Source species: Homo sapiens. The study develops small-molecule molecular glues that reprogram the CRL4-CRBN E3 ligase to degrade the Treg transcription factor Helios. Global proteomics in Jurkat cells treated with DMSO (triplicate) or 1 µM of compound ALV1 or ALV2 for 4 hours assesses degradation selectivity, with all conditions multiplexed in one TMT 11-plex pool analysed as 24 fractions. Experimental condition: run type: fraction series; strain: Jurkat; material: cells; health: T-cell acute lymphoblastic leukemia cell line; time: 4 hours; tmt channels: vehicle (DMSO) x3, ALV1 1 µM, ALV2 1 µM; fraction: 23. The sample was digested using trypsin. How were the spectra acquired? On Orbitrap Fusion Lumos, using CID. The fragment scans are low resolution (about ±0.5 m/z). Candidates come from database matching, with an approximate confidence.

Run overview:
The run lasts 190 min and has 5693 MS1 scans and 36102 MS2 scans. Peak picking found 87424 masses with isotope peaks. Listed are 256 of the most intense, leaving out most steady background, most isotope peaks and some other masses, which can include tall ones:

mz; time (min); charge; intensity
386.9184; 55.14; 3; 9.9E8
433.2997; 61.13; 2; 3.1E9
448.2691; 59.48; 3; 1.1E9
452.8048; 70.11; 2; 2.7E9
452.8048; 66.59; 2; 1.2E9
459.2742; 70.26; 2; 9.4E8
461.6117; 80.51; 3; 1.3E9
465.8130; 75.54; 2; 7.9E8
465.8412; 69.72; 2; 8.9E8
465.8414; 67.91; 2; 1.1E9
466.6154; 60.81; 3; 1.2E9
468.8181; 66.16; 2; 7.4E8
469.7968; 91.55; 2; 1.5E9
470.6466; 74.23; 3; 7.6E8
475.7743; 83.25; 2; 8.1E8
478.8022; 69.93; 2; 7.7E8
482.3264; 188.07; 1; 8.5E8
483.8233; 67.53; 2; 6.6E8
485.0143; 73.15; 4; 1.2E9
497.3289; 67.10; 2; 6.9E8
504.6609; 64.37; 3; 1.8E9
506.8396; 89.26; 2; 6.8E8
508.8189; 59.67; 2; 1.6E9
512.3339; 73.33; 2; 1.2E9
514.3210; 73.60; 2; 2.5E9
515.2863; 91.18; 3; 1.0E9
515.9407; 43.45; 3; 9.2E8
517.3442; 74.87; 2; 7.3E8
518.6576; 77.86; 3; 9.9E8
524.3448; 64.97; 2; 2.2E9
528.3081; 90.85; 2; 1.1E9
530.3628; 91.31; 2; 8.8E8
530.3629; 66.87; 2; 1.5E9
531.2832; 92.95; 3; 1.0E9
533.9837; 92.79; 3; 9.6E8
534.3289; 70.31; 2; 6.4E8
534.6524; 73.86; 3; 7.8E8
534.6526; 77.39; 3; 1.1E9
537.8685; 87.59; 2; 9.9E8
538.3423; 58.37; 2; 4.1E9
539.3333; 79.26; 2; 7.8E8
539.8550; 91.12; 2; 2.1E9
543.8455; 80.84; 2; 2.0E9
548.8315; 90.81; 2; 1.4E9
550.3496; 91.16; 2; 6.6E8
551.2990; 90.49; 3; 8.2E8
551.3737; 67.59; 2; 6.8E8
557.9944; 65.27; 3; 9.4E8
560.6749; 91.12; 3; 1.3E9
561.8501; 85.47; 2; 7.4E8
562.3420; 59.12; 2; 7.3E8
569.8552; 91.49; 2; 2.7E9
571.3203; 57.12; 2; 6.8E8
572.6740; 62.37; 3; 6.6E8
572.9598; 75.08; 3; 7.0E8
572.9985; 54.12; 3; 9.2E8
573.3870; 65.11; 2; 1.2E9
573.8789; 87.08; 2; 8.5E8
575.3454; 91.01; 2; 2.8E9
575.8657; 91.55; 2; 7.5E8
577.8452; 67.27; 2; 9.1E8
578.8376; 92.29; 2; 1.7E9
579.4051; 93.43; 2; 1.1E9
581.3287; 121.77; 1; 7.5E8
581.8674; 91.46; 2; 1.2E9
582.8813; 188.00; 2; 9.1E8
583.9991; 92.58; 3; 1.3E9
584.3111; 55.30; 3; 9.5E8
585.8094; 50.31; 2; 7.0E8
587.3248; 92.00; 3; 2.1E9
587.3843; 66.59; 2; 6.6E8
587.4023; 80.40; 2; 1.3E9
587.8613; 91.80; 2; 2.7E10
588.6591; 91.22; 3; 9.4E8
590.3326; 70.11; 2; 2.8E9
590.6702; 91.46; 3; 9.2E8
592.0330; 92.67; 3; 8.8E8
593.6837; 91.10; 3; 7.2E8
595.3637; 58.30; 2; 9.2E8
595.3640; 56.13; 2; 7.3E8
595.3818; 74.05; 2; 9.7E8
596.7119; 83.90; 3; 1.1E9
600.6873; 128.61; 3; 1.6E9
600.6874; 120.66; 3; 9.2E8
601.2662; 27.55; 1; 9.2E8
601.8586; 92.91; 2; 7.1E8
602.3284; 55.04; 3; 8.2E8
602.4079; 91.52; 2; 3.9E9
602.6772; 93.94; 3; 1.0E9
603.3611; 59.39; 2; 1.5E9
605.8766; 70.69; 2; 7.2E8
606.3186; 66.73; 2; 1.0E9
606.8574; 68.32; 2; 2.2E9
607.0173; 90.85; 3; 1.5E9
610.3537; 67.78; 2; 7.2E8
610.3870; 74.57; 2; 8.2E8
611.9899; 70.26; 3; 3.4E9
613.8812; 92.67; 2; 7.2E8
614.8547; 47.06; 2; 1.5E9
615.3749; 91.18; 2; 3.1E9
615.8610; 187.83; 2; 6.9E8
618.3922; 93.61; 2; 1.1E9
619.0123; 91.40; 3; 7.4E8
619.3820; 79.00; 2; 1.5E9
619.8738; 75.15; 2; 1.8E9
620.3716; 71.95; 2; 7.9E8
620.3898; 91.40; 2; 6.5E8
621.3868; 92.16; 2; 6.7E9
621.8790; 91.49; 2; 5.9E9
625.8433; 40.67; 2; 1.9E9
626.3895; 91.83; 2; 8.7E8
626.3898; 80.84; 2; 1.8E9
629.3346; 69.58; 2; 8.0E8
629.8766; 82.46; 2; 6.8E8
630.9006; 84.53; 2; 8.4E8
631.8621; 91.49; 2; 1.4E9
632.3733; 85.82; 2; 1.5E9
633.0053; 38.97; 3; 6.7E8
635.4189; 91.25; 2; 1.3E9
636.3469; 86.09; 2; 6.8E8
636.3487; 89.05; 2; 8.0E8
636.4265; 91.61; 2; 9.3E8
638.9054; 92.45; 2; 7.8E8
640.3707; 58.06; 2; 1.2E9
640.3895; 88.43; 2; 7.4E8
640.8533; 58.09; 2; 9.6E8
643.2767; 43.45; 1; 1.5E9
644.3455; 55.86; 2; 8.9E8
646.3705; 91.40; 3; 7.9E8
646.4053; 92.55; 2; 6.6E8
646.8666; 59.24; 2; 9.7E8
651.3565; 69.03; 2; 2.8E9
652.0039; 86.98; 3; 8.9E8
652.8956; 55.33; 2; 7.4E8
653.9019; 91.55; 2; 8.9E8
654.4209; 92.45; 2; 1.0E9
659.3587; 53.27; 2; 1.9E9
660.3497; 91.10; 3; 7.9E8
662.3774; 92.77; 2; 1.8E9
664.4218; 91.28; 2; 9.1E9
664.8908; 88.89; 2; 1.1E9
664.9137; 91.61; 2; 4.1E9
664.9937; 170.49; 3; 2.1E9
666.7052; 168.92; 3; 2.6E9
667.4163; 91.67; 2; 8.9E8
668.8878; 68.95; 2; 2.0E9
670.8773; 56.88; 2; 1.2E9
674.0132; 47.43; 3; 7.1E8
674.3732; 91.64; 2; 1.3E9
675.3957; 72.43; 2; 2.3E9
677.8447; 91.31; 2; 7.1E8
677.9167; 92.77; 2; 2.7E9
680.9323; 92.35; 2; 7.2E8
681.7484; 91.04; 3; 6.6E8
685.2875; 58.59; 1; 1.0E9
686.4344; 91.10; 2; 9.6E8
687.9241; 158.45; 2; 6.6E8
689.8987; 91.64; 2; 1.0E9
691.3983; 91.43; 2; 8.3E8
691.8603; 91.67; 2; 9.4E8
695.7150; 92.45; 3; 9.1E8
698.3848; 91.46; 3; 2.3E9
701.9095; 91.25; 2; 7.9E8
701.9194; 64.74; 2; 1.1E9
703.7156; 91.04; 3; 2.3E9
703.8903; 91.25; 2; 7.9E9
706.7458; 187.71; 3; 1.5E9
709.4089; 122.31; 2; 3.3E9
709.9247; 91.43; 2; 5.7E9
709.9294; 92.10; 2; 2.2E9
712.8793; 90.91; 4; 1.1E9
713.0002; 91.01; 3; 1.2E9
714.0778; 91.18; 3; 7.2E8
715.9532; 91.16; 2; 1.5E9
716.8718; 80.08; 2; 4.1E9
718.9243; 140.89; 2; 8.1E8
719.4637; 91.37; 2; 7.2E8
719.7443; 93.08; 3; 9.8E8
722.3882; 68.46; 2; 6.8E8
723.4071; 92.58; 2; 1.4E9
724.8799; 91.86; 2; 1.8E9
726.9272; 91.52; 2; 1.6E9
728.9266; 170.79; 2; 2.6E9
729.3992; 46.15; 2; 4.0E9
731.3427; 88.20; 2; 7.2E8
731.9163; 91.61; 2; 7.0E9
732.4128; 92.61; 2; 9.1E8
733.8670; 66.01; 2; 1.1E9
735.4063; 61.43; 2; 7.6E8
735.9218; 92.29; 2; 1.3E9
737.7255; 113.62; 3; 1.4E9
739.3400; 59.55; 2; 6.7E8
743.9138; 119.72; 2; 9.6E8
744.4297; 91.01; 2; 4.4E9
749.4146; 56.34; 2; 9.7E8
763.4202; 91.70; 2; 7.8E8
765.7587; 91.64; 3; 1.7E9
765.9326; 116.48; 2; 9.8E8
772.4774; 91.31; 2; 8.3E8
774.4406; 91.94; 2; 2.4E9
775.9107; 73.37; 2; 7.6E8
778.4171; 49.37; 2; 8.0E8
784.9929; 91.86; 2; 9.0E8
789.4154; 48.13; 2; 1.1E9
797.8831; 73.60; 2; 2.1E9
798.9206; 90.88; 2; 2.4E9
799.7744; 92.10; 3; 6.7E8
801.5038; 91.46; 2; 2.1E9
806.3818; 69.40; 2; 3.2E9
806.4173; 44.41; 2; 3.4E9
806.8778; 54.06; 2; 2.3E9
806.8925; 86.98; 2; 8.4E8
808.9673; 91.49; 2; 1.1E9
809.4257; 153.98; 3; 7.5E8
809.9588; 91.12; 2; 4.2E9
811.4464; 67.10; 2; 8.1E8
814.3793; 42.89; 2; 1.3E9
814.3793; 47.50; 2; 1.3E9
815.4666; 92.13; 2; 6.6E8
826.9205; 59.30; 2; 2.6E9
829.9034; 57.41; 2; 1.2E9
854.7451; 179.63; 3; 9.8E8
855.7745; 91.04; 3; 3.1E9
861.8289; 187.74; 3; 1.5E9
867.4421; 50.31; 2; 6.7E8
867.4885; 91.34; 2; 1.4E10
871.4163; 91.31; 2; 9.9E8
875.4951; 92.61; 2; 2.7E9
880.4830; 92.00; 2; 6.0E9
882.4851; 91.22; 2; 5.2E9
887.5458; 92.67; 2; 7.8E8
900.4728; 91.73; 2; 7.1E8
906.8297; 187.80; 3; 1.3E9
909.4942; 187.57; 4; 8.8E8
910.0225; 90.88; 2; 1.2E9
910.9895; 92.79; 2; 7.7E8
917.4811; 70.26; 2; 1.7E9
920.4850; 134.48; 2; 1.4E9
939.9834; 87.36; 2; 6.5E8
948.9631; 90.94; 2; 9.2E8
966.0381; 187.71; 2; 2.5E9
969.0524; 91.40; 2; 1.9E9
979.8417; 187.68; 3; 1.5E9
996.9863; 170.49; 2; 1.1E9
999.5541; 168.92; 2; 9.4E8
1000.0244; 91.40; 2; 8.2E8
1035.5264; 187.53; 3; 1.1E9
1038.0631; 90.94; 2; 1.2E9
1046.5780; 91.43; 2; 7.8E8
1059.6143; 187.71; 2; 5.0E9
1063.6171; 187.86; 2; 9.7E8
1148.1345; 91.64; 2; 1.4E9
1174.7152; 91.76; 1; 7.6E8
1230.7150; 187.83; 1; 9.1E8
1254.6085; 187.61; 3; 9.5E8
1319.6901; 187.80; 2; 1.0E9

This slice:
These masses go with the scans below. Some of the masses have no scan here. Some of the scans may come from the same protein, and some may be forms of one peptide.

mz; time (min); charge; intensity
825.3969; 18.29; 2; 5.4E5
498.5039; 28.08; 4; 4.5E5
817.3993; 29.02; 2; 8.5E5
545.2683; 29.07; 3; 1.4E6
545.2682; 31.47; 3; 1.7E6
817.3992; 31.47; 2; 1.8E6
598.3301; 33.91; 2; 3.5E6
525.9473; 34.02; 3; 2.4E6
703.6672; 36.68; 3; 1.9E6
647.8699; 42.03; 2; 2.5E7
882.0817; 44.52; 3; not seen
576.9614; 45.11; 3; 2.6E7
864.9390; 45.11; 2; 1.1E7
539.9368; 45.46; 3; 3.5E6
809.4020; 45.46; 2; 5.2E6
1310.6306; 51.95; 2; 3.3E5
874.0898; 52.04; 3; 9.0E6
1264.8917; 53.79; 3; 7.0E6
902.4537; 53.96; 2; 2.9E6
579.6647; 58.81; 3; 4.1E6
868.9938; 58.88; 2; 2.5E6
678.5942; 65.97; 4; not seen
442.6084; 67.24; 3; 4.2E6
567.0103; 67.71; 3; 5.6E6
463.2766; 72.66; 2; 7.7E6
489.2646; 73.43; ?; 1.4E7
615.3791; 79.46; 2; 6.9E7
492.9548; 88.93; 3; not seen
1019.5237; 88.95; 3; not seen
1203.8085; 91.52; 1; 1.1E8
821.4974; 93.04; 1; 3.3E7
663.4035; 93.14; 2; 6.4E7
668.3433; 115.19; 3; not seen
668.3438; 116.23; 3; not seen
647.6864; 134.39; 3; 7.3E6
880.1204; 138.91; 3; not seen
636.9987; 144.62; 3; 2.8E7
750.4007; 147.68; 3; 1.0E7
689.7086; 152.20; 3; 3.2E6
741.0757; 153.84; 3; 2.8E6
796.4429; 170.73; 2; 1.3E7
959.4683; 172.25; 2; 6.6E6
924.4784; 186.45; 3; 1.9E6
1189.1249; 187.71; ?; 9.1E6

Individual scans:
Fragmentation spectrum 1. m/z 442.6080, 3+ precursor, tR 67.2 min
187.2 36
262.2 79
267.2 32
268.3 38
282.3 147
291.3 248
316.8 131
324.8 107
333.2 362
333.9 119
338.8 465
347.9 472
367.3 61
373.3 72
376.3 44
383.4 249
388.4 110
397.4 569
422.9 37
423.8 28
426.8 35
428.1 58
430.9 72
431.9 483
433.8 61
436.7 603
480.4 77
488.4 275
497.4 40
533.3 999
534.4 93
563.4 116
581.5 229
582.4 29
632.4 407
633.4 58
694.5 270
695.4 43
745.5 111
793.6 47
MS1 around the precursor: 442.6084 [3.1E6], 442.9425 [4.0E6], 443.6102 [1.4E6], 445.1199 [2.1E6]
Assigned peaks:
y2	262.2
y5 2+	267.2
b3 2+	291.3
y6 2+	316.8
y3	333.2
b4 2+	347.9
b1	367.3
y7 2+	373.3
b5-H2O 2+	388.4
b5 2+	397.4
b6-H2O 2+	431.9
p-H2O 3+	436.7
b7-H2O 2+	488.4
b7 2+	497.4
y5	533.3
y5 isotope	534.4
b3-H2O	563.4
b3	581.5
b3 isotope	582.4
y6	632.4
y6 isotope	633.4
b4	694.5
b4 isotope	695.4
y7	745.5
b5	793.6
Candidate peptides: {"[TMT6plex]-HLTIVSLASR": "secure"}
Source protein: COP9 signalosome complex subunit 7b (COPS7B, Q9H9Q2)

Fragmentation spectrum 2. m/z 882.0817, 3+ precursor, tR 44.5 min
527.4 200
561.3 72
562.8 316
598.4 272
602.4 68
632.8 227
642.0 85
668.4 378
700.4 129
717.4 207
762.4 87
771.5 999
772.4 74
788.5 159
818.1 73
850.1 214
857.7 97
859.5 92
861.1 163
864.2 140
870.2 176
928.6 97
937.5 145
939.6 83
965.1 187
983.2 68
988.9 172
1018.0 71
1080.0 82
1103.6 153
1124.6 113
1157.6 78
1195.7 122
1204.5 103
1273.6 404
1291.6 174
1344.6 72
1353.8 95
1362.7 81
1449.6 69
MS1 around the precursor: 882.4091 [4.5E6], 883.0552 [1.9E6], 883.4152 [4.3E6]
Assigned peaks:
b10 2+	527.4
b11 2+	562.8
b12 2+	598.4
y6	602.4
b13 2+	642.0
b14-H2O 2+	668.4
b5 or y7-NH3	700.4
y7	717.4
b16-H2O 2+	762.4
b6 or b16 2+	771.5
y8	788.5
y9	859.5
y21 2+	937.5
b8	939.6
y11	1103.6
b11	1124.6
b12	1195.7
y12	1204.5
y13	1291.6
y14-H2O	1344.6
b14	1353.8
y14	1362.7
y15	1449.6
Candidate peptides: {"[TMT6plex]-NAGDLAPAGGAASASTDEAADAE[Dehydrated]SGTR": "uncertain", "[TMT6plex]-NAGDLAPAGGAASASTDEAADAESGT[Dehydrated]R": "outside chance", "[TMT6plex]-NAGDLAPAGGAASASTDEAAD[Dehydrated]AESGTR": "outside chance", "[TMT6plex]-NAGDLAPAGGAASASTDEAADAES[Dehydrated]GTR": "outside chance"}
Source protein: CDKN2A-interacting protein (CDKN2AIP, Q9NXV6)

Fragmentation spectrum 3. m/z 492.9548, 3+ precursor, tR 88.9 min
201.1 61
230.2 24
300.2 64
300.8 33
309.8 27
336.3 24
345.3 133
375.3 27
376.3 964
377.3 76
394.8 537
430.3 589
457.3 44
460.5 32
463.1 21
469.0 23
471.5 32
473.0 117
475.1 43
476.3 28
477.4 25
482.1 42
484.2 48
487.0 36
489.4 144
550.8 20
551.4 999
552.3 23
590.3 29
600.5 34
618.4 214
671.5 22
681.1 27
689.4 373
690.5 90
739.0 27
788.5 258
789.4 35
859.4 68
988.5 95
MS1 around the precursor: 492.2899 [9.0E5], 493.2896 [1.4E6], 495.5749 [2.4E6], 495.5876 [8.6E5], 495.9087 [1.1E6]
Assigned peaks:
y3 2+	309.8
b4 2+ or y4 2+	345.3
y1	376.3
y1 isotope	377.3
y5 2+ or b5 2+	394.8
b6 2+	430.3
y2	489.4
b8 2+	551.4
b3	590.3
y3-H2O	600.5
y3	618.4
y4	689.4
y4 isotope	690.5
b5 or y5	788.5
b6	859.4
b7	988.5
Candidate peptides: {"[TMT6plex]-C[Carbamidomethyl]EAVVAELK[TMT6plex]": "secure"}
Source protein: Centrosomal protein of 131 kDa (CEP131, Q9UPN4)

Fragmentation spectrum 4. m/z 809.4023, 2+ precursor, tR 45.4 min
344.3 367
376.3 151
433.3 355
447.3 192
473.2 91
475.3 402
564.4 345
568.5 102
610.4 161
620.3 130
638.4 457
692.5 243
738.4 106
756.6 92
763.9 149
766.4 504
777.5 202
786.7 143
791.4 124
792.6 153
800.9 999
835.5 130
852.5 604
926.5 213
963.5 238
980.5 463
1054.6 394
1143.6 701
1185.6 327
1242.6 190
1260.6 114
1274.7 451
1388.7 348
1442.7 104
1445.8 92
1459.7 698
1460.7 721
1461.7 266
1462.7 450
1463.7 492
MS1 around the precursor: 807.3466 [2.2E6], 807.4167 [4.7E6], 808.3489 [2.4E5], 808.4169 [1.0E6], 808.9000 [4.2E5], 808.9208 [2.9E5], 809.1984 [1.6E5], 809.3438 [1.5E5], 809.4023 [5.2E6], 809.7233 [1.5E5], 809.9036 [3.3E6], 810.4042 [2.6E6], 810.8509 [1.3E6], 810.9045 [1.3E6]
Assigned peaks:
b1	344.3
y1	376.3
y2	433.3
a2	447.3
b2	475.3
y3	564.4
a3	610.4
b3-H2O	620.3
b3	638.4
y4	692.5
a4	738.4
b4	766.4
y5-NH3	835.5
y5	852.5
b5	926.5
y6-NH3	963.5
y6	980.5
b6	1054.6
y7	1143.6
b7	1185.6
b8	1242.6
y8	1274.7
Candidate peptides: {"[TMT6plex]-NMYQC[Carbamidomethyl]QMGK[TMT6plex]": "secure"}
Source protein: DNA-directed RNA polymerase I subunit RPA2 (POLR1B, Q9H9Y6)

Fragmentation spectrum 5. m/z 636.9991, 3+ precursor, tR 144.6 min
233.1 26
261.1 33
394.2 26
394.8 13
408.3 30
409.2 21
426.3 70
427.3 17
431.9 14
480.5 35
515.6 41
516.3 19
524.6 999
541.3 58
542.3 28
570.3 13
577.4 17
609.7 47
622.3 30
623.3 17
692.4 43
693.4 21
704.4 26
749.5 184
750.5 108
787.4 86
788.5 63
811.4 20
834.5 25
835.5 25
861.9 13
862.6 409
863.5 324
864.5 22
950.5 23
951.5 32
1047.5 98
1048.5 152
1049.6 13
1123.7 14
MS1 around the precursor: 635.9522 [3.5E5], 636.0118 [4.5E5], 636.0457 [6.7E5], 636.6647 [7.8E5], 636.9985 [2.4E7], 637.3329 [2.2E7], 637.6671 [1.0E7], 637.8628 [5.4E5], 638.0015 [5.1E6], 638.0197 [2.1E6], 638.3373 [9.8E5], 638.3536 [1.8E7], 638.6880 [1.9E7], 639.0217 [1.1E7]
Assigned peaks:
y6 2+	394.2
y3-H2O	408.3
y3	426.3
y3 isotope	427.3
b7 2+	480.5
y8 2+	524.6
y4	541.3
y4 isotope	542.3
b3	577.4
y5-H2O	622.3
b4	692.4
b4 isotope	693.4
b5	749.5
b5 isotope	750.5
y6	787.4
a6	834.5
b6	862.6
y7	950.5
y8	1047.5
Candidate peptides: {"[TMT6plex]-FTVDGIPYFVDHNR": "secure"}
Source protein: E3 ubiquitin-protein ligase Itchy homolog (ITCH, Q96J02)

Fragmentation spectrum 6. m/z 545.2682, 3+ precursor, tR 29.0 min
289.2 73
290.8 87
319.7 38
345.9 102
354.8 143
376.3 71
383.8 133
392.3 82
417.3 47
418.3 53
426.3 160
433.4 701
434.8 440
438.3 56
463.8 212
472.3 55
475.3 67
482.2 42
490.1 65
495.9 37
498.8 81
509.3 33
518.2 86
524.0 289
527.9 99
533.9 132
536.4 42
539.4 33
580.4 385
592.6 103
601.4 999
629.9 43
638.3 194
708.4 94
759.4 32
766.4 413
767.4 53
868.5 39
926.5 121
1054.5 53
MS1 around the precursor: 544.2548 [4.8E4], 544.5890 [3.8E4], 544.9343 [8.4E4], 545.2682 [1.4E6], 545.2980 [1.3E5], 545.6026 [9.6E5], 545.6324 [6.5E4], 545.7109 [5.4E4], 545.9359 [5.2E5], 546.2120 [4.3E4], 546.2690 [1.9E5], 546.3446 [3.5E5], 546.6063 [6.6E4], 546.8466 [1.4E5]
Against scan 4, the neutral mass is about 15.99 Da heavier. Shared peaks include that scan's b2, b3, b4, b5, b6, y1 and y2. Shifted by that mass: scan 4's y3 to 580.4, y4 to 708.4, y5 to 868.5.
Assigned peaks:
y3 2+	290.8
b3 2+	319.7
y4 2+	354.8
y1	376.3
b4 2+	383.8
y2	433.4
y5 2+	434.8
b5 2+	463.8
b2	475.3
y6 2+	498.8
b6 2+	527.9
p-H2O 3+	539.4
y3	580.4
b7 2+	601.4
b8 2+	629.9
b3	638.3
y4	708.4
b4	766.4
b4 isotope	767.4
y5	868.5
b5	926.5
b6	1054.5
Candidate peptides: {"[TMT6plex]-NMYQC[Carbamidomethyl]QM[Oxidation]GK[TMT6plex]": "secure"}
Source protein: DNA-directed RNA polymerase I subunit RPA2 (POLR1B, Q9H9Y6)

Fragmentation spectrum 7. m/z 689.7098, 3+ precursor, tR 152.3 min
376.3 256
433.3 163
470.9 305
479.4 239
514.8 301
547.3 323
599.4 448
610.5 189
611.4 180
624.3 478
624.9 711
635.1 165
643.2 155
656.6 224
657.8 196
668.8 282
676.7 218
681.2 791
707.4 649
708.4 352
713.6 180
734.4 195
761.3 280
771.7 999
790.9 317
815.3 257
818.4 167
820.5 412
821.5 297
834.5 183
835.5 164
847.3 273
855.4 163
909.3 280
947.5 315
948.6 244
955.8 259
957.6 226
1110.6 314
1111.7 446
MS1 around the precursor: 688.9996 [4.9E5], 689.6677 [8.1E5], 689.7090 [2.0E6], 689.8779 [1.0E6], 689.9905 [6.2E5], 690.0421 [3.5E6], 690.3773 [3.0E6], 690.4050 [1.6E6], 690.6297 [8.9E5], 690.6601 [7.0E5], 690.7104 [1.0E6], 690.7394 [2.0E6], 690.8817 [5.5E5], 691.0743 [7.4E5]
Assigned peaks:
y1	376.3
y2	433.3
y6 2+	479.4
y3	547.3
b9 2+	624.3
b10 2+	681.2
y4	707.4
y4 isotope	708.4
y10 2+	734.4
b11 2+	761.3
b12 2+	818.4
y5	820.5
b6	834.5
y13 2+	855.4
b7	947.5
b7 isotope	948.6
y6	957.6
b8	1110.6
Candidate peptides: {"[TMT6plex]-EALGSFIYHLC[Carbamidomethyl]NGK[TMT6plex]": "secure"}
Source protein: Integral membrane protein 2C (ITM2C, Q9NQX7)

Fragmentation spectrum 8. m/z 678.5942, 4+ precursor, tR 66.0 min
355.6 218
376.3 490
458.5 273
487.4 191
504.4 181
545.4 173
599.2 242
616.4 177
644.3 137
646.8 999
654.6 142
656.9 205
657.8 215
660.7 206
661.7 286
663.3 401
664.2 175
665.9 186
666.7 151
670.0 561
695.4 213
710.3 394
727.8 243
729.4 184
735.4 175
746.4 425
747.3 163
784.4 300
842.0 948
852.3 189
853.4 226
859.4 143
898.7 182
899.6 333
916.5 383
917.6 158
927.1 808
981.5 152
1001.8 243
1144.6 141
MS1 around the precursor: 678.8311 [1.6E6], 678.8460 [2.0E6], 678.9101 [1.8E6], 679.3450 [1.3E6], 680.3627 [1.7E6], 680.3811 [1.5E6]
Assigned peaks:
y6 2+	355.6
b3	545.4
y6	710.3
y10 2+	727.8
b5-NH3	729.4
b5	746.4
b5 isotope	747.3
y11 2+	784.4
y12 2+	842.0
b6	859.4
y13 2+	898.7
b7	916.5
b7 isotope	917.6
y14 2+	927.1
b14 2+	1001.8
b9	1144.6
Candidate peptides: {"[TMT6plex]-EGESNLGLDLEEK[TMT6plex]EPGDHER": "secure"}
Source protein: Small integral membrane protein 24 (SMIM24, O75264)

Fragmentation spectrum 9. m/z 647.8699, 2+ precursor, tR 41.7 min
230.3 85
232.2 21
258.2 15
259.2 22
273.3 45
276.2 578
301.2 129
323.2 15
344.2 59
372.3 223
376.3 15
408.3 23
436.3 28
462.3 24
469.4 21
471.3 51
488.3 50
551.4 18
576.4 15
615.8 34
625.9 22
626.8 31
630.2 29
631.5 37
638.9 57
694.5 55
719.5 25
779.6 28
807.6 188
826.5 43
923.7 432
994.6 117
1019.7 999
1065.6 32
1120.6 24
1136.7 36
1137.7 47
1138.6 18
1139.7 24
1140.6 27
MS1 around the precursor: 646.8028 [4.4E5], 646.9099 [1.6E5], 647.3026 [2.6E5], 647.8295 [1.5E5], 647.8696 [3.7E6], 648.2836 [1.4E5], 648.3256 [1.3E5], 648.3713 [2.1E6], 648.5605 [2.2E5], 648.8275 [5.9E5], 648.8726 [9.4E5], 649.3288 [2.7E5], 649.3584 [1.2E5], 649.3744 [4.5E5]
Assigned peaks:
y2-H2O	258.2
y2-NH3	259.2
a1	273.3
y2	276.2
b1	301.2
a2	344.2
b2	372.3
y8 2+	462.3
b3	469.4
y4-NH3	471.3
y4	488.3
p-H2O 2+	638.9
b5	694.5
a6	779.6
b6	807.6
y7	826.5
y8	923.7
y9	994.6
b8	1019.7
b9	1120.6
Candidate peptides: {"[TMT6plex]-AAPPQIPDTR": "secure"}
Source protein: Chromatin modification-related protein MEAF6 (MEAF6, Q9HAF1)

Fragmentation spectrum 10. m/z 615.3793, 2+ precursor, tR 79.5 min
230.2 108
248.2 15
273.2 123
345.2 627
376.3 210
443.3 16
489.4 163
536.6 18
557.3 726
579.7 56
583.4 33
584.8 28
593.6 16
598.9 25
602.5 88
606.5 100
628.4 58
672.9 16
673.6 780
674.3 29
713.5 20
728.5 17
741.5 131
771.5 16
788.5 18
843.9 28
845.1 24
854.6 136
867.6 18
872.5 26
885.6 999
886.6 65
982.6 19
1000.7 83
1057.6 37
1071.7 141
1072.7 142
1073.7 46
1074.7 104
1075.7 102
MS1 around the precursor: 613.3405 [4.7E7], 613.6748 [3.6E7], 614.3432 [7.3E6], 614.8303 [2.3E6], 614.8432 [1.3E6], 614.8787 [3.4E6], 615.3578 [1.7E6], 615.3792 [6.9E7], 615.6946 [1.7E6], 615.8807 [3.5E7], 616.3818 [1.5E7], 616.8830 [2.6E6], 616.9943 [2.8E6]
Assigned peaks:
b1	345.2
y1	376.3
y2	489.4
b3	557.3
y3	602.5
p-H2O 2+	606.5
b4	628.4
y4	673.6
a5	713.5
b5	741.5
b6	854.6
y6-H2O	867.6
y6	885.6
y6 isotope	886.6
Candidate peptides: {"[TMT6plex]-DPDALLK[TMT6plex]": "secure"}
Source protein: Integrin alpha-L (ITGAL, P20701)

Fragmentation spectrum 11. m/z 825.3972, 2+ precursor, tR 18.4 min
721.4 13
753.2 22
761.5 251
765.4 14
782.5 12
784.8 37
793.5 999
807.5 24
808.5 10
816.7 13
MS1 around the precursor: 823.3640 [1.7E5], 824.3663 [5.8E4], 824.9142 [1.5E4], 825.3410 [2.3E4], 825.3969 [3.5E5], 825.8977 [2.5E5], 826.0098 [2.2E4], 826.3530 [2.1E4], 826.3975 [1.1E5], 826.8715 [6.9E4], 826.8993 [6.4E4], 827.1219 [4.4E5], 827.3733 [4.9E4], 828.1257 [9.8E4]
Assigned peaks: none made
Candidate peptides: {"[TMT6plex]-NM[Oxidation]YQC[Carbamidomethyl]QM[Oxidation]GK[TMT6plex]": "uncertain"}
Source protein: DNA-directed RNA polymerase I subunit RPA2 (POLR1B, Q9H9Y6), if the peptide is right

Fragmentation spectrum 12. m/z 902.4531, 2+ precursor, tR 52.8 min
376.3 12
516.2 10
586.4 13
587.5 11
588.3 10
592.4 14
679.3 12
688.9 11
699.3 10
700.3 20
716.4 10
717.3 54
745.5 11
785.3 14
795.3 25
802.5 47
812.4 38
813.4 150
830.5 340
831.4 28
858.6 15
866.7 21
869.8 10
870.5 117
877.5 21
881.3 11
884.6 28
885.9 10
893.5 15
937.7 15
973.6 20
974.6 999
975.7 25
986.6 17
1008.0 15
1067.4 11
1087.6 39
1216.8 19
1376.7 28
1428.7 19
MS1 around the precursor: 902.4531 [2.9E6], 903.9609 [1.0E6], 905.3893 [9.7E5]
Assigned peaks:
y1	376.3
y3	592.4
b6-NH3	700.3
b6	717.3
a7	802.5
b7-H2O	812.4
b7-NH3	813.4
b7	830.5
b7 isotope	831.4
y6	877.5
y7	974.6
y7 isotope	975.7
y8	1087.6
y10	1376.7
b13	1428.7
Candidate peptides: {"NAELC[Carbamidomethyl]EIPPTSDTK[TMT6plex]": "secure"}
Source protein: UBX domain-containing protein 4 (UBXN4, Q92575)

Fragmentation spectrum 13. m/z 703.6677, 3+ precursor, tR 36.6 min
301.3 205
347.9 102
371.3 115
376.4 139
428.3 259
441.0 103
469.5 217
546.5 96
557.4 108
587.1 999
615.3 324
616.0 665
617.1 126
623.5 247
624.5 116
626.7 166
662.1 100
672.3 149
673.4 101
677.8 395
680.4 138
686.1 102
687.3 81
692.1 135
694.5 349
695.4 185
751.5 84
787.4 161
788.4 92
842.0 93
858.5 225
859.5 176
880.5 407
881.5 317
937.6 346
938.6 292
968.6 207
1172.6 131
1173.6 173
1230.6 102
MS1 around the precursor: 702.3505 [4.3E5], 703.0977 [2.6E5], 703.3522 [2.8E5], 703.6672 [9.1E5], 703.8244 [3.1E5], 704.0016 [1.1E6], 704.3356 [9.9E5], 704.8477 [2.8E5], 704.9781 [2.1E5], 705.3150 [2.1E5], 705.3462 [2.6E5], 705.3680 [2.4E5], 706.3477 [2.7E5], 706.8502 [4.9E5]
Assigned peaks:
b1	301.3
b6 2+	347.9
y3	371.3
b7 2+	376.4
y4	428.3
b11 2+	546.5
y5	557.4
y11 2+	587.1
y12 2+	615.3
b5	623.5
b5 isotope	624.5
b12 2+	626.7
b13 2+	662.1
y6	672.3
b6	694.5
b6 isotope	695.4
b7	751.5
y7	787.4
y7 isotope	788.4
y8	858.5
b8	880.5
b9	937.6
y11	1172.6
Candidate peptides: {"[TMT6plex]-APPGAAGEGPGC[Carbamidomethyl]ADDEGPVR": "secure"}
Source protein: Isoform 3 of LIM domain kinase 2 (LIMK2, P53671-3)

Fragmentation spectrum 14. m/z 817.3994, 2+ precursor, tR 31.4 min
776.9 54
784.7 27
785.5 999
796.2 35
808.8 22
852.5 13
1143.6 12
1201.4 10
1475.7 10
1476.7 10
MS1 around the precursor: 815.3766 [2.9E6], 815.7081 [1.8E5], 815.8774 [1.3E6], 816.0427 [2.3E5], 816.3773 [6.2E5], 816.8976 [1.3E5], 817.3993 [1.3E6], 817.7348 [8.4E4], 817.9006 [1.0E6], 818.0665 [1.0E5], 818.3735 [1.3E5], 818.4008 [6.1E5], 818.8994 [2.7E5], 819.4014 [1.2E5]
Against scan 4, this peptide measures about 15.99 Da heavier. Recurring here: scan 4's y5 and y7. Shifted by that mass: that scan's b7 to 1201.4.
Assigned peaks:
y5	852.5
y7	1143.6
b7	1201.4
Candidate peptides: {"[TMT6plex]-NM[Oxidation]YQC[Carbamidomethyl]QMGK[TMT6plex]": "probable"}
Source protein: DNA-directed RNA polymerase I subunit RPA2 (POLR1B, Q9H9Y6)

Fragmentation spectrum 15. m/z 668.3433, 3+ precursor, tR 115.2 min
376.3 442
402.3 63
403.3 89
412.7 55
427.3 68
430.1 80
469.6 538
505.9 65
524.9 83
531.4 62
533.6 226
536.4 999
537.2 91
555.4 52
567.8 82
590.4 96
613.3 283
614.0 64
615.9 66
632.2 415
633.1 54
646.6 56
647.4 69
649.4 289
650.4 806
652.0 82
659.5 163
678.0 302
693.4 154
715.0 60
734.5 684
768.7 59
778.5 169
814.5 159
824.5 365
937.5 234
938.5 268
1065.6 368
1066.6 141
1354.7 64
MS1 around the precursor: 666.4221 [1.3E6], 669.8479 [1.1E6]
Assigned peaks:
y1	376.3
b2	402.3
b6 2+	412.7
b7 2+	469.6
b8 2+	533.6
y2	536.4
y2 isotope	537.2
y7 2+	590.4
b9 2+	613.3
y3	649.4
b10 2+	678.0
b5	693.4
b11 2+	734.5
y4	778.5
b12 2+	814.5
b6	824.5
b7	937.5
y5	938.5
b8	1065.6
b10	1354.7
Candidate peptides: {"[TMT6plex]-TASGFMLQC[Carbamidomethyl]ELC[Carbamidomethyl]K[TMT6plex]": "secure"}
Source protein: Lysine-specific demethylase 5A (KDM5A, P29375)

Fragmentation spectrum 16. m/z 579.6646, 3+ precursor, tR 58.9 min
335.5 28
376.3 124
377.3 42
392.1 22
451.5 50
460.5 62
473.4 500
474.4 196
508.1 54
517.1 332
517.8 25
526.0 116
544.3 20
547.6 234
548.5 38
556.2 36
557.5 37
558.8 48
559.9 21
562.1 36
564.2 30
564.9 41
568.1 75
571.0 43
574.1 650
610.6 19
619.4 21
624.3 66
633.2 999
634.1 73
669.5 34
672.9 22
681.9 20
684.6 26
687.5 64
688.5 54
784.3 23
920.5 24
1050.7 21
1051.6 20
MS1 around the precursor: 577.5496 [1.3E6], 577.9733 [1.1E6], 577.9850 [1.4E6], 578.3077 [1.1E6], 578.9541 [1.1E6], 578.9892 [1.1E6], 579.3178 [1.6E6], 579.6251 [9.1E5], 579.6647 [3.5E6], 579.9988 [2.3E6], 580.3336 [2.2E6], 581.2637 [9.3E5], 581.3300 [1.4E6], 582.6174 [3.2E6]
Assigned peaks:
y1	376.3
y1 isotope	377.3
y2	473.4
y2 isotope	474.4
b9-H2O 2+	517.1
b9 2+	526.0
b11 2+	633.2
y4-H2O	669.5
y4	687.5
b9	1050.7
Candidate peptides: {"[TMT6plex]-NSSSSGTSLLTPK[TMT6plex]": "probable"}
Source protein: CDKN2A-interacting protein (CDKN2AIP, Q9NXV6)

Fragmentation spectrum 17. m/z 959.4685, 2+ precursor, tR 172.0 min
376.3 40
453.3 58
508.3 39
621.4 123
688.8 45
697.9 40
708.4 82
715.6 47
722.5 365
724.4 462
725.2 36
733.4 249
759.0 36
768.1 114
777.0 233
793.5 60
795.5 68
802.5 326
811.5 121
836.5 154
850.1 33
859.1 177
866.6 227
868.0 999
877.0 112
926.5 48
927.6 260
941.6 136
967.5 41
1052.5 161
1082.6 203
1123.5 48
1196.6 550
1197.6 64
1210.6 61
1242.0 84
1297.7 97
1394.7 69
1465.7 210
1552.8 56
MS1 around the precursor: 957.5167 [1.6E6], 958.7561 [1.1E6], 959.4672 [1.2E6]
Assigned peaks:
y4	453.3
b2	508.3
b3	621.4
b4	708.4
y7	722.5
b5	795.5
y8	836.5
b6	866.6
b7	967.5
y10	1052.5
b8	1082.6
y11	1123.5
b9	1196.6
b9 isotope	1197.6
y12	1210.6
y13	1297.7
b11	1394.7
b12	1465.7
b13	1552.8
Candidate peptides: {"[TMT6plex]-DYLSSATDNPTASSLF": "secure"}
Source protein: Unconventional myosin-Ig (MYO1G, B0I1T2)

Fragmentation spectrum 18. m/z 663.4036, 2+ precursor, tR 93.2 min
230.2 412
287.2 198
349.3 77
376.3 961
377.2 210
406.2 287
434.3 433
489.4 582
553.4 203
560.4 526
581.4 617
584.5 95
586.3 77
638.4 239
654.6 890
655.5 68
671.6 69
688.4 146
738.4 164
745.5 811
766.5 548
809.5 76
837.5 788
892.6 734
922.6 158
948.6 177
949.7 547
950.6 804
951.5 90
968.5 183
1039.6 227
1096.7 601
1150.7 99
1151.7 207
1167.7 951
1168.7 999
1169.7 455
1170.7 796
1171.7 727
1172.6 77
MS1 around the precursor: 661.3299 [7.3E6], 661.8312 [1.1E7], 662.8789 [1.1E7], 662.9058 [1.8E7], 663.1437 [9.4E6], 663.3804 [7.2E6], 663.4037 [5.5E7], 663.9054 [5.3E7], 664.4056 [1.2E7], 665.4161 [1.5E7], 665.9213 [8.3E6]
Assigned peaks:
b1	287.2
y1	376.3
y1 isotope	377.2
a2	406.2
b2	434.3
y2	489.4
a3	553.4
y3	560.4
b3	581.4
b4	638.4
p-H2O 2+	654.6
y4-NH3	671.6
y4	688.4
a5	738.4
y5	745.5
b5	766.5
a6	809.5
b6	837.5
y6	892.6
a7	922.6
b7	950.6
b7 isotope	951.5
y7	1039.6
Candidate peptides: {"[TMT6plex]-GFFGQAIK[TMT6plex]": "secure"}
Source protein: Isoform 3 of LIM domain kinase 2 (LIMK2, P53671-3) (or a close relative)

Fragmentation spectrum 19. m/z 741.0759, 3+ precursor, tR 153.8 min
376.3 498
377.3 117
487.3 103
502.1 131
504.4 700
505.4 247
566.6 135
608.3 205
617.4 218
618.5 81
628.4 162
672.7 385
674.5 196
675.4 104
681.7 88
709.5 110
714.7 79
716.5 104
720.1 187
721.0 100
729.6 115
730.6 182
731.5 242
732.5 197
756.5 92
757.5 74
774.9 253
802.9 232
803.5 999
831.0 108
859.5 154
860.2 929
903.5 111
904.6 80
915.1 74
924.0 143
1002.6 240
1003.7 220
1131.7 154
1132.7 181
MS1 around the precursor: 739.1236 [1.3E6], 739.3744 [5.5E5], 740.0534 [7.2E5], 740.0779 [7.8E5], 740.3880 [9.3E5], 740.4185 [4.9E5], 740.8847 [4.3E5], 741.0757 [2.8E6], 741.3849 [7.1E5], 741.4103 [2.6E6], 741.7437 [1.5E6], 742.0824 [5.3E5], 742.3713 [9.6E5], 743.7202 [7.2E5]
Assigned peaks:
y1	376.3
y1 isotope	377.3
y2-NH3	487.3
y2	504.4
y2 isotope	505.4
b8 2+	566.6
y3	617.4
y3 isotope	618.5
b10-H2O 2+	672.7
y4	674.5
y4 isotope	675.4
b10 2+	681.7
y5	731.5
b5	756.5
b13 2+	802.9
b14 2+	859.5
b6	903.5
b6 isotope	904.6
b7	1002.6
b8	1131.7
Candidate peptides: {"[TMT6plex]-LGNIEFVETEEGGLQK[TMT6plex]": "secure"}
Source protein: Unconventional myosin-Ig (MYO1G, B0I1T2)

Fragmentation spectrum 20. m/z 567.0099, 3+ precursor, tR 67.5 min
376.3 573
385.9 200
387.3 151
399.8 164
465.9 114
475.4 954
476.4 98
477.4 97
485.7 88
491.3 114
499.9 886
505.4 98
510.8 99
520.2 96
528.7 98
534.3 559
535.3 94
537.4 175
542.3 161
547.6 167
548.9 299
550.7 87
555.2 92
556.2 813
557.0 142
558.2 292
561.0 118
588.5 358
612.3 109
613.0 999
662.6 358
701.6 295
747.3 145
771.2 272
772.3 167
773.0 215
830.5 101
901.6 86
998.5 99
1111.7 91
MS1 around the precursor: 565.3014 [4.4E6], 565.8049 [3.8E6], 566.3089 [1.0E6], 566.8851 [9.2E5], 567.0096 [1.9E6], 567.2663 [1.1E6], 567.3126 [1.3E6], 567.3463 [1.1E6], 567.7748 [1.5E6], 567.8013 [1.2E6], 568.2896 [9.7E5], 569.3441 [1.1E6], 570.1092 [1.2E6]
Assigned peaks:
y1	376.3
b5 2+	399.8
y2	475.4
y2 isotope	476.4
b7 2+	499.9
b8 2+	556.2
p-H2O 3+	561.0
y3	588.5
b9 2+	613.0
b10 2+	662.6
y4	701.6
y5	830.5
y6	901.6
b7	998.5
b8	1111.7
Candidate peptides: {"[TMT6plex]-RPGEEAELLVK[TMT6plex]": "secure"}
Source protein: Trinucleotide repeat-containing gene 18 protein (TNRC18, O15417)

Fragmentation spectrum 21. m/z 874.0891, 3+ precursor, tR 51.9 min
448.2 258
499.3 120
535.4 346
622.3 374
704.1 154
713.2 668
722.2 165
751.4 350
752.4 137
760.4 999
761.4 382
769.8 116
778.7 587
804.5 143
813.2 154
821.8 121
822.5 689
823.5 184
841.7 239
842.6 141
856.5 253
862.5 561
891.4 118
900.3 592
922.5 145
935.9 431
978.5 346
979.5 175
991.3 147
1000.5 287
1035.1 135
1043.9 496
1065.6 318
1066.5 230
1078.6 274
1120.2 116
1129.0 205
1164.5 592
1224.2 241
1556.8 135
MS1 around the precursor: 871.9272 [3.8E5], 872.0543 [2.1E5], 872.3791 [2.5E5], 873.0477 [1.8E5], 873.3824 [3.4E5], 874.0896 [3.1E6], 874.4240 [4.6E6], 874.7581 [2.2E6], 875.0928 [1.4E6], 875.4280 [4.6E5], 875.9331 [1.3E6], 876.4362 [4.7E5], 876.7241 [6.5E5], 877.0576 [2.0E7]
Assigned peaks:
y4	448.2
y5	535.4
y6	622.3
b13 2+	722.2
y7	751.4
y7 isotope	752.4
b5	760.4
b5 isotope	761.4
b14 2+	778.7
y8-H2O	804.5
b15-H2O 2+	813.2
b15 2+	821.8
y8	822.5
y8 isotope	823.5
b16-H2O 2+	841.7
b17 2+	900.3
b18 2+	935.9
y10	978.5
y10 isotope	979.5
b19 2+	1000.5
b20 2+	1043.9
y11	1065.6
y11 isotope	1066.5
Candidate peptides: {"[TMT6plex]-ADENTPPGSEGSAISGVAESSTATR": "probable"}
Source protein: Sal-like protein 2 (SALL2, Q9Y467)

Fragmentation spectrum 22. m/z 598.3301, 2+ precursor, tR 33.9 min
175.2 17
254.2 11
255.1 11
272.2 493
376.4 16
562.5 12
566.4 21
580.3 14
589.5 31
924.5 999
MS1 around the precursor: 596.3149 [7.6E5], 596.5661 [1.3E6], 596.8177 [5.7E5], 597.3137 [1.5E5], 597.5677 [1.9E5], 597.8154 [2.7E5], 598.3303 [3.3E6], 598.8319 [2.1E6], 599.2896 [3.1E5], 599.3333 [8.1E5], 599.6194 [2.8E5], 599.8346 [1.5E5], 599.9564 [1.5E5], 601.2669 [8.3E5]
Assigned peaks:
y1	175.2
y2-H2O	254.2
y2	272.2
p-H2O 2+	589.5
b6	924.5
Candidate peptides: {"[TMT6plex]-TTTYIDPR": "probable"}
Source protein: E3 ubiquitin-protein ligase Itchy homolog (ITCH, Q96J02)

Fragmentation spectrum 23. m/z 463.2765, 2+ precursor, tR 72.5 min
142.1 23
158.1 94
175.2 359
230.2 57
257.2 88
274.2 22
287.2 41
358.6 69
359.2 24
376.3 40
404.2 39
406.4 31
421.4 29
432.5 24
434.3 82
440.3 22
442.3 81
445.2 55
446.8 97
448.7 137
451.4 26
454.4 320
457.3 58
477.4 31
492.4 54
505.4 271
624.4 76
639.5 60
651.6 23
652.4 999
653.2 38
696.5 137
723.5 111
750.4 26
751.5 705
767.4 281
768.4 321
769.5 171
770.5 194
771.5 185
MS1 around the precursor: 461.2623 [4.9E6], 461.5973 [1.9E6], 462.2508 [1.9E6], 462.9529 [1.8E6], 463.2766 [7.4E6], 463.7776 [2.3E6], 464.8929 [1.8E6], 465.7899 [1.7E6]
Assigned peaks: none made
Candidate peptides: no peptide assigned

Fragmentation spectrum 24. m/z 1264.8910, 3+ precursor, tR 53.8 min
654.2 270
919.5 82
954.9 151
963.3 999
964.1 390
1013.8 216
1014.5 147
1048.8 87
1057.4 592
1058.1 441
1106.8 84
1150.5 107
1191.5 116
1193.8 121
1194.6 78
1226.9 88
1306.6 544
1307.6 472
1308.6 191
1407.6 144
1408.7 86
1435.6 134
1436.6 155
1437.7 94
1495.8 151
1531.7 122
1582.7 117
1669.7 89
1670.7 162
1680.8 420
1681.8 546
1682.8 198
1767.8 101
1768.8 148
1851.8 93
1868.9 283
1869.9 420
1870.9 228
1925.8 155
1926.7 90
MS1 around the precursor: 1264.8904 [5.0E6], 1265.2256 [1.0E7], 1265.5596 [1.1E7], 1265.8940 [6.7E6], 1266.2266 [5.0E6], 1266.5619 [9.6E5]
Assigned peaks:
b7	919.5
y17 2+	963.3
y18 2+	1013.8
y19 2+	1057.4
y20 2+	1106.8
b10 or y10-H2O	1191.5
y22 2+	1193.8
y11	1306.6
y11 isotope	1307.6
b12	1407.6
b12 isotope	1408.7
y12	1435.6
y13	1582.7
y14	1669.7
b15	1680.8
b15 isotope	1681.8
b16	1767.8
b17	1868.9
Candidate peptides: {"[TMT6plex]-SETSVAN[Deamidated]GSQSESSVSTPSASFEPNNTC[Carbamidomethyl]ENSQSR": "favoured"}
Source protein: UBX domain-containing protein 4 (UBXN4, Q92575), if the peptide is right

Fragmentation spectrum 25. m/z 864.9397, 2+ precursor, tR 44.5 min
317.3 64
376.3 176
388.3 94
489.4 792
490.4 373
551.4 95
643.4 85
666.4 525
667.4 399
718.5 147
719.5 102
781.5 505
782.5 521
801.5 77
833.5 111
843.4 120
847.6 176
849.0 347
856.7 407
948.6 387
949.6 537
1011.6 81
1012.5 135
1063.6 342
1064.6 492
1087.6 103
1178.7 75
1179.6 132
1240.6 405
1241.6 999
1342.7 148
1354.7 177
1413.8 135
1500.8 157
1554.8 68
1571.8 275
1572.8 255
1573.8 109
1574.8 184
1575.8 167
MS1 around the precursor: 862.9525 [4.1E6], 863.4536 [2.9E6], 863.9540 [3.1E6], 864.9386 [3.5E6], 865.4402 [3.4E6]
Assigned peaks:
b1	317.3
y1	376.3
b2	388.3
y2	489.4
b3	551.4
b4	666.4
y4	718.5
b5	781.5
y5	847.6
y6	948.6
b7	1011.6
y7	1063.6
y8	1178.7
b9	1240.6
Candidate peptides: {"[TMT6plex]-SAYDDTENDLK[TMT6plex]": "secure"}
Source protein: Transport and Golgi organization protein 1 homolog (MIA3, Q5JRA6)

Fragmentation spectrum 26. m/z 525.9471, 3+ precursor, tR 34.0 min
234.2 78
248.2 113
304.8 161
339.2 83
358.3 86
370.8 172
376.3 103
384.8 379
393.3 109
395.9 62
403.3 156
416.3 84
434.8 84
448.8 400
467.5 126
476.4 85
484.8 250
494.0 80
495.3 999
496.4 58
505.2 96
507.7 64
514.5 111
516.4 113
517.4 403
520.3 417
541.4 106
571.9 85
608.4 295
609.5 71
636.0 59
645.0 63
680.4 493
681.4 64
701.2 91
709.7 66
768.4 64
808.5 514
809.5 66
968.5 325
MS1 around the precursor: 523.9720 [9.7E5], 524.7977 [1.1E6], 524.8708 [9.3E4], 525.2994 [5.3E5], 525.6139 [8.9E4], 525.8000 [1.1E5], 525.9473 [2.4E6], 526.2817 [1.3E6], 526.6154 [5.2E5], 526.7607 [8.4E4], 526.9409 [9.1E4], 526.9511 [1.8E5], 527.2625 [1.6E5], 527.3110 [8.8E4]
Assigned peaks:
b2 2+	248.2
b3 2+	304.8
b1	358.3
b4 2+	384.8
y6-H2O 2+	395.9
y3	416.3
b5 2+	448.8
y7 2+	484.8
b2	495.3
b2 isotope	496.4
y4	517.4
p-H2O 3+	520.3
y8 2+	541.4
b7-H2O 2+	571.9
b3	608.4
b3 isotope	609.5
b8-H2O 2+	636.0
b8 2+	645.0
y5	680.4
y5 isotope	681.4
b9 2+	701.2
b4	768.4
y6	808.5
y6 isotope	809.5
y7	968.5
Candidate peptides: {"[TMT6plex]-QHLC[Carbamidomethyl]QYTQLR": "secure"}
Source protein: Growth arrest-specific protein 7 (GAS7, O60861)

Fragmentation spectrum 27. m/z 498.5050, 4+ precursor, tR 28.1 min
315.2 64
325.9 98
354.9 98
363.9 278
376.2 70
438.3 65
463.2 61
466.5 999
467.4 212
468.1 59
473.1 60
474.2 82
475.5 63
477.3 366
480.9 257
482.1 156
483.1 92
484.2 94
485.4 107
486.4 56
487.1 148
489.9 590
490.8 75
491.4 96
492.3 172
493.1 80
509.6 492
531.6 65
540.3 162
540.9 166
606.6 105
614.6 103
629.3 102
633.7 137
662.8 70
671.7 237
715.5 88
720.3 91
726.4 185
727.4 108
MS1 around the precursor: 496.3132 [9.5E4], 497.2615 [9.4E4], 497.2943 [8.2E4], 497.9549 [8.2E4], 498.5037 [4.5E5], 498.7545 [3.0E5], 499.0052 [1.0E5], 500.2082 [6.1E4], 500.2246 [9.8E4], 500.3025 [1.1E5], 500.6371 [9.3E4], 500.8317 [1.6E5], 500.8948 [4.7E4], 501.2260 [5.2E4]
Assigned peaks:
y5 2+	315.2
b4 2+	325.9
y6 2+	363.9
a2	438.3
b2	466.5
b2 isotope	467.4
y4-H2O	474.2
y12 3+	477.3
y4	492.3
y13 3+	509.6
b8 2+	540.3
y10 2+	614.6
y5	629.3
b9 2+	633.7
y6	726.4
y6 isotope	727.4
Candidate peptides: {"[TMT6plex]-VHPSNSEVWPHSTER": "probable"}
Source protein: LysM and putative peptidoglycan-binding domain-containing protein 1 (LYSMD1, Q96S90)

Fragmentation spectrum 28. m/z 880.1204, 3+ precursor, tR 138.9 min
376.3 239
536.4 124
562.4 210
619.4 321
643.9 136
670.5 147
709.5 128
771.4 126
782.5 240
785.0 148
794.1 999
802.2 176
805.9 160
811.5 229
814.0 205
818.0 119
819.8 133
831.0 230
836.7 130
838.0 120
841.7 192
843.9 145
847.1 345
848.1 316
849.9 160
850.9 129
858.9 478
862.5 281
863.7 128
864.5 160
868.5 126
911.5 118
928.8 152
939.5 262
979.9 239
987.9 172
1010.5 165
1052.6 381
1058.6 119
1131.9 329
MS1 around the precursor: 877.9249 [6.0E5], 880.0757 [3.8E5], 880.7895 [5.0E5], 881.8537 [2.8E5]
Assigned peaks:
y1	376.3
y2	536.4
b10 2+	643.9
b4	670.5
b5	771.4
b13-H2O 2+	785.0
b13 2+	794.1
y4	811.5
y12 2+ or b14-H2O 2+	841.7
y5	939.5
b16 2+	987.9
y6	1052.6
b18 2+	1131.9
Candidate peptides: {"[TMT6plex]-VEVITGEEAESNVLQM[Oxidation]QC[Carbamidomethyl]K[TMT6plex]": "probable"}
Source protein: Ran-binding protein 3 (RANBP3, Q9H6Z4)

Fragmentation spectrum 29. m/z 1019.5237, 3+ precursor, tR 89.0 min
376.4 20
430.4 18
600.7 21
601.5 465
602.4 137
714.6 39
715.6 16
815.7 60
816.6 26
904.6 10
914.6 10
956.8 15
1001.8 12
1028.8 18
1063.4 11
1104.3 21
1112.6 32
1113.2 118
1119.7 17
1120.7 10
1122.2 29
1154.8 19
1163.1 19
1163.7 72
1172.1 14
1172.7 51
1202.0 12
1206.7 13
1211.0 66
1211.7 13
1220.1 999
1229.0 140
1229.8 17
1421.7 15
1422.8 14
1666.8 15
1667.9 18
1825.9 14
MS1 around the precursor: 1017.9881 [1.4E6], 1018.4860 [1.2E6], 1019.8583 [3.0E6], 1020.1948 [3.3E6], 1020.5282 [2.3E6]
Assigned peaks:
y1	376.4
b2	430.4
y3	601.5
y3 isotope	602.4
y4	714.6
y4 isotope	715.6
y5	815.7
y5 isotope	816.6
y6	914.6
b23-H2O 2+	1112.6
b9	1119.7
b9 isotope	1120.7
b10	1206.7
b25 2+	1229.0
b13	1421.7
b13 isotope	1422.8
b16	1666.8
b16 isotope	1667.9
Candidate peptides: {"[TMT6plex]-LSPGNSGNYSSGASSASASGSSVTIPQK[TMT6plex]": "probable"}
Source protein: AF4/FMR2 family member 4 (AFF4, Q9UHB7)

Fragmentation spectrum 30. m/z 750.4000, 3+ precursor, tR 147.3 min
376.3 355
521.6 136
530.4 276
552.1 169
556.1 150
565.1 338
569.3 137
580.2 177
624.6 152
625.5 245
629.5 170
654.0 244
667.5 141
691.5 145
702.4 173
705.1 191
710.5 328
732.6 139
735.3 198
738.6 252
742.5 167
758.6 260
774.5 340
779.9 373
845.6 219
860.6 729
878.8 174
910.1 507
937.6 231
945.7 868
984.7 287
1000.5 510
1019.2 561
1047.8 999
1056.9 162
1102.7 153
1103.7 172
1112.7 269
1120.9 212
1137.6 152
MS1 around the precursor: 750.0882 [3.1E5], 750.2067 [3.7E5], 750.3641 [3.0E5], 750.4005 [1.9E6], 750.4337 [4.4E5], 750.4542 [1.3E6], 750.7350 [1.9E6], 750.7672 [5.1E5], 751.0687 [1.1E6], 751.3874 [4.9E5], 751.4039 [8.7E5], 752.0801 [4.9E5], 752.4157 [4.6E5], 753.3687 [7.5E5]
Assigned peaks:
y5	530.4
y16 3+	565.1
y11 2+	569.3
y12-H2O 2+	624.6
b10 2+	625.5
b5	629.5
b11 2+	654.0
y7	702.4
b12 2+	710.5
b6	742.5
b13 2+	774.5
b15 2+	860.6
b16 2+	910.1
b17 2+	945.7
b8	984.7
y10	1000.5
b18 2+	1019.2
b19 2+	1047.8
b9	1112.7
y11	1137.6
Candidate peptides: {"[TMT6plex]-AAVSALLEQHGLQGDVAFGH": "secure"}
Source protein: Unconventional myosin-Ig (MYO1G, B0I1T2)

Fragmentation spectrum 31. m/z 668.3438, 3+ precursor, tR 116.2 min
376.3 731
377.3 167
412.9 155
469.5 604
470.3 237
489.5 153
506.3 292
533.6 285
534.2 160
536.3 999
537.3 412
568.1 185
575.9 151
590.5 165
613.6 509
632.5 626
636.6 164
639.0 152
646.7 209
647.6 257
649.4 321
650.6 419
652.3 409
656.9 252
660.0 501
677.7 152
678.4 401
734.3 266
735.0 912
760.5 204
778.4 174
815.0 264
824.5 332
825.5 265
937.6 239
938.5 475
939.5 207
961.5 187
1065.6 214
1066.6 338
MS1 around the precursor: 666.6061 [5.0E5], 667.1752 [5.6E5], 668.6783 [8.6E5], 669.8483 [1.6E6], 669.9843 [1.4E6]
The same precursor as scan 15. The peaks in common include that scan's b9 2+, b11 2+, y1, y2, y3, y4, y5 and y7 2+.
Assigned peaks:
y1	376.3
y1 isotope	377.3
b6 2+	412.9
b7 2+	469.5
b3	489.5
y6 2+	534.2
y2	536.3
y2 isotope	537.3
y7 2+	590.5
b9 2+	613.6
y3	649.4
b11 2+	734.3
y4-H2O	760.5
y4	778.4
b6	824.5
b7	937.6
y5	938.5
y5 isotope	939.5
b8	1065.6
y6	1066.6
Candidate peptides: {"[TMT6plex]-TASGFMLQC[Carbamidomethyl]ELC[Carbamidomethyl]K[TMT6plex]": "secure"}
Source protein: Lysine-specific demethylase 5A (KDM5A, P29375)

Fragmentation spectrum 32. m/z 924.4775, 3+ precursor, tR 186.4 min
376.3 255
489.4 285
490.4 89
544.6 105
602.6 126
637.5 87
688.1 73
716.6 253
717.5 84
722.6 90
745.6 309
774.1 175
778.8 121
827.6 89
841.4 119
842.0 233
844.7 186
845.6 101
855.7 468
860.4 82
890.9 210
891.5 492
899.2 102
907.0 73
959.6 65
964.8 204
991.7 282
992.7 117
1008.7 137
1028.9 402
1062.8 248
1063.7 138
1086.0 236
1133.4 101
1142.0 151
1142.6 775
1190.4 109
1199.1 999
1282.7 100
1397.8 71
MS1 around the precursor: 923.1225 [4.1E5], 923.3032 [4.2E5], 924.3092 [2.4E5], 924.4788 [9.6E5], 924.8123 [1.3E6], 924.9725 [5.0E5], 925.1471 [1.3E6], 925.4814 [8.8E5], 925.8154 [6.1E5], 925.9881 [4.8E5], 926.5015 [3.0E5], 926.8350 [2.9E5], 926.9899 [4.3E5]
Assigned peaks:
y1	376.3
y2	489.4
y2 isotope	490.4
b8 2+	544.6
y3	602.6
b9 2+	637.5
b10 2+	688.1
y4	716.6
y4 isotope	717.5
b11 2+	745.6
b12 2+	774.1
y5-NH3	827.6
y5	844.7
y5 isotope	845.6
b13 2+	855.7
b14 2+	890.9
y13 2+	907.0
b7	959.6
b15 2+	964.8
y6	991.7
y6 isotope	992.7
b16 2+	1028.9
y7	1062.8
y7 isotope	1063.7
b18 2+	1142.0
y9	1282.7
y10	1397.8
Candidate peptides: {"[TMT6plex]-HGASFTEQWTDGYAFQNLIK[TMT6plex]": "secure"}
Source protein: Serine/threonine-protein kinase tousled-like 2 (TLK2, Q86UE8)

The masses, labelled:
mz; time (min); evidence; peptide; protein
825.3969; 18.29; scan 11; [TMT6plex]-NM[Oxidation]YQC[Carbamidomethyl]QM[Oxidation]GK[TMT6plex] (uncertain); POLR1B, if the peptide is right
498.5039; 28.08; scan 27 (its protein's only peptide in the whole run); [TMT6plex]-VHPSNSEVWPHSTER; LYSMD1 (rests on one peptide)
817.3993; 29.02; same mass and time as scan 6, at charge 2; [TMT6plex]-NMYQC[Carbamidomethyl]QM[Oxidation]GK[TMT6plex]; POLR1B
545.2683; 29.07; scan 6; [TMT6plex]-NMYQC[Carbamidomethyl]QM[Oxidation]GK[TMT6plex]; POLR1B
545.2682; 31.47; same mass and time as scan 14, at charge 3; [TMT6plex]-NM[Oxidation]YQC[Carbamidomethyl]QMGK[TMT6plex]; POLR1B
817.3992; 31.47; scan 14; [TMT6plex]-NM[Oxidation]YQC[Carbamidomethyl]QMGK[TMT6plex]; POLR1B
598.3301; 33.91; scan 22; [TMT6plex]-TTTYIDPR; ITCH
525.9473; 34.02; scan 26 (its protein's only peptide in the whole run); [TMT6plex]-QHLC[Carbamidomethyl]QYTQLR; GAS7 (rests on one peptide)
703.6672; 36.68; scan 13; [TMT6plex]-APPGAAGEGPGC[Carbamidomethyl]ADDEGPVR; LIMK2
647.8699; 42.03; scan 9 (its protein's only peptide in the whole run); [TMT6plex]-AAPPQIPDTR; MEAF6 (rests on one peptide)
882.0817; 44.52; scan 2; [TMT6plex]-NAGDLAPAGGAASASTDEAADAE[Dehydrated]SGTR (site uncertain); CDKN2AIP
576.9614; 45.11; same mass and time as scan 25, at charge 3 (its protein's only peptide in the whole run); [TMT6plex]-SAYDDTENDLK[TMT6plex]; MIA3 (rests on one peptide)
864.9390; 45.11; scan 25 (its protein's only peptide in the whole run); [TMT6plex]-SAYDDTENDLK[TMT6plex]; MIA3 (rests on one peptide)
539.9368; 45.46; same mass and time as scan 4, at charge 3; [TMT6plex]-NMYQC[Carbamidomethyl]QMGK[TMT6plex]; POLR1B
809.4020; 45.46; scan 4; [TMT6plex]-NMYQC[Carbamidomethyl]QMGK[TMT6plex]; POLR1B
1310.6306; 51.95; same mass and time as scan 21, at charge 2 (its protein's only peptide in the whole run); [TMT6plex]-ADENTPPGSEGSAISGVAESSTATR; SALL2 (rests on one peptide)
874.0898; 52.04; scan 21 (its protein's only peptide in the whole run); [TMT6plex]-ADENTPPGSEGSAISGVAESSTATR; SALL2 (rests on one peptide)
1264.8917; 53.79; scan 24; [TMT6plex]-SETSVAN[Deamidated]GSQSESSVSTPSASFEPNNTC[Carbamidomethyl]ENSQSR (uncertain); UBXN4, if the peptide is right
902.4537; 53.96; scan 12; NAELC[Carbamidomethyl]EIPPTSDTK[TMT6plex]; UBXN4
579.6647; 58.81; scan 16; [TMT6plex]-NSSSSGTSLLTPK[TMT6plex]; CDKN2AIP
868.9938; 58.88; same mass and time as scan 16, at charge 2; [TMT6plex]-NSSSSGTSLLTPK[TMT6plex]; CDKN2AIP
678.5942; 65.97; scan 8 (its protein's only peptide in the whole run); [TMT6plex]-EGESNLGLDLEEK[TMT6plex]EPGDHER; SMIM24 (rests on one peptide)
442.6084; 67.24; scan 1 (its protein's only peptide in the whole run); [TMT6plex]-HLTIVSLASR; COPS7B (rests on one peptide)
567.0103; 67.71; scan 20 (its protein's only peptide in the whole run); [TMT6plex]-RPGEEAELLVK[TMT6plex]; TNRC18 (rests on one peptide)
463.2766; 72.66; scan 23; no label; -
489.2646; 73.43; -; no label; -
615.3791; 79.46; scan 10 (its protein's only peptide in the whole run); [TMT6plex]-DPDALLK[TMT6plex]; ITGAL (rests on one peptide)
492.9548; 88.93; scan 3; [TMT6plex]-C[Carbamidomethyl]EAVVAELK[TMT6plex]; CEP131
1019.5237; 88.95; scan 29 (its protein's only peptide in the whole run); [TMT6plex]-LSPGNSGNYSSGASSASASGSSVTIPQK[TMT6plex]; AFF4 (rests on one peptide)
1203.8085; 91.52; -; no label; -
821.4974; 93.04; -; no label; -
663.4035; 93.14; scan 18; [TMT6plex]-GFFGQAIK[TMT6plex]; LIMK2 (or a close relative)
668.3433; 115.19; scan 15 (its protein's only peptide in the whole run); [TMT6plex]-TASGFMLQC[Carbamidomethyl]ELC[Carbamidomethyl]K[TMT6plex]; KDM5A (rests on one peptide)
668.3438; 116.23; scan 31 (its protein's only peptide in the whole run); [TMT6plex]-TASGFMLQC[Carbamidomethyl]ELC[Carbamidomethyl]K[TMT6plex]; KDM5A (rests on one peptide)
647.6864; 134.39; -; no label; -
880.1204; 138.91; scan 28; [TMT6plex]-VEVITGEEAESNVLQM[Oxidation]QC[Carbamidomethyl]K[TMT6plex]; RANBP3
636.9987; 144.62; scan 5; [TMT6plex]-FTVDGIPYFVDHNR; ITCH
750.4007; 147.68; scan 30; [TMT6plex]-AAVSALLEQHGLQGDVAFGH; MYO1G
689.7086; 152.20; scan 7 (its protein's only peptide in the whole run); [TMT6plex]-EALGSFIYHLC[Carbamidomethyl]NGK[TMT6plex]; ITM2C (rests on one peptide)
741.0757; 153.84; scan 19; [TMT6plex]-LGNIEFVETEEGGLQK[TMT6plex]; MYO1G
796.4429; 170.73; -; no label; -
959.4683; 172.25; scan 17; [TMT6plex]-DYLSSATDNPTASSLF; MYO1G
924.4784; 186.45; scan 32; [TMT6plex]-HGASFTEQWTDGYAFQNLIK[TMT6plex]; TLK2
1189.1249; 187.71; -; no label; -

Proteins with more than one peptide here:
- Scans 2 and 16: 2 peptides of CDKN2A-interacting protein (CDKN2AIP, Q9NXV6). These scans cover residues 42-68 and 336-348 of its 580 residues.
- Scans 5 and 22: 2 peptides of E3 ubiquitin-protein ligase Itchy homolog (ITCH, Q96J02). These scans cover residues 488-501 and 503-510 of its 903 residues.
- Scans 13 and 18: 2 peptides of Isoform 3 of LIM domain kinase 2 (LIMK2, P53671-3). These scans cover residues 319-326 and 571-590 of its 686 residues. 1 of the peptides could also come from a close relative.
- Scans 17, 19 and 30: 3 peptides of Unconventional myosin-Ig (MYO1G, B0I1T2). These scans cover residues 282-297, 669-688 and 838-853 of its 1018 residues.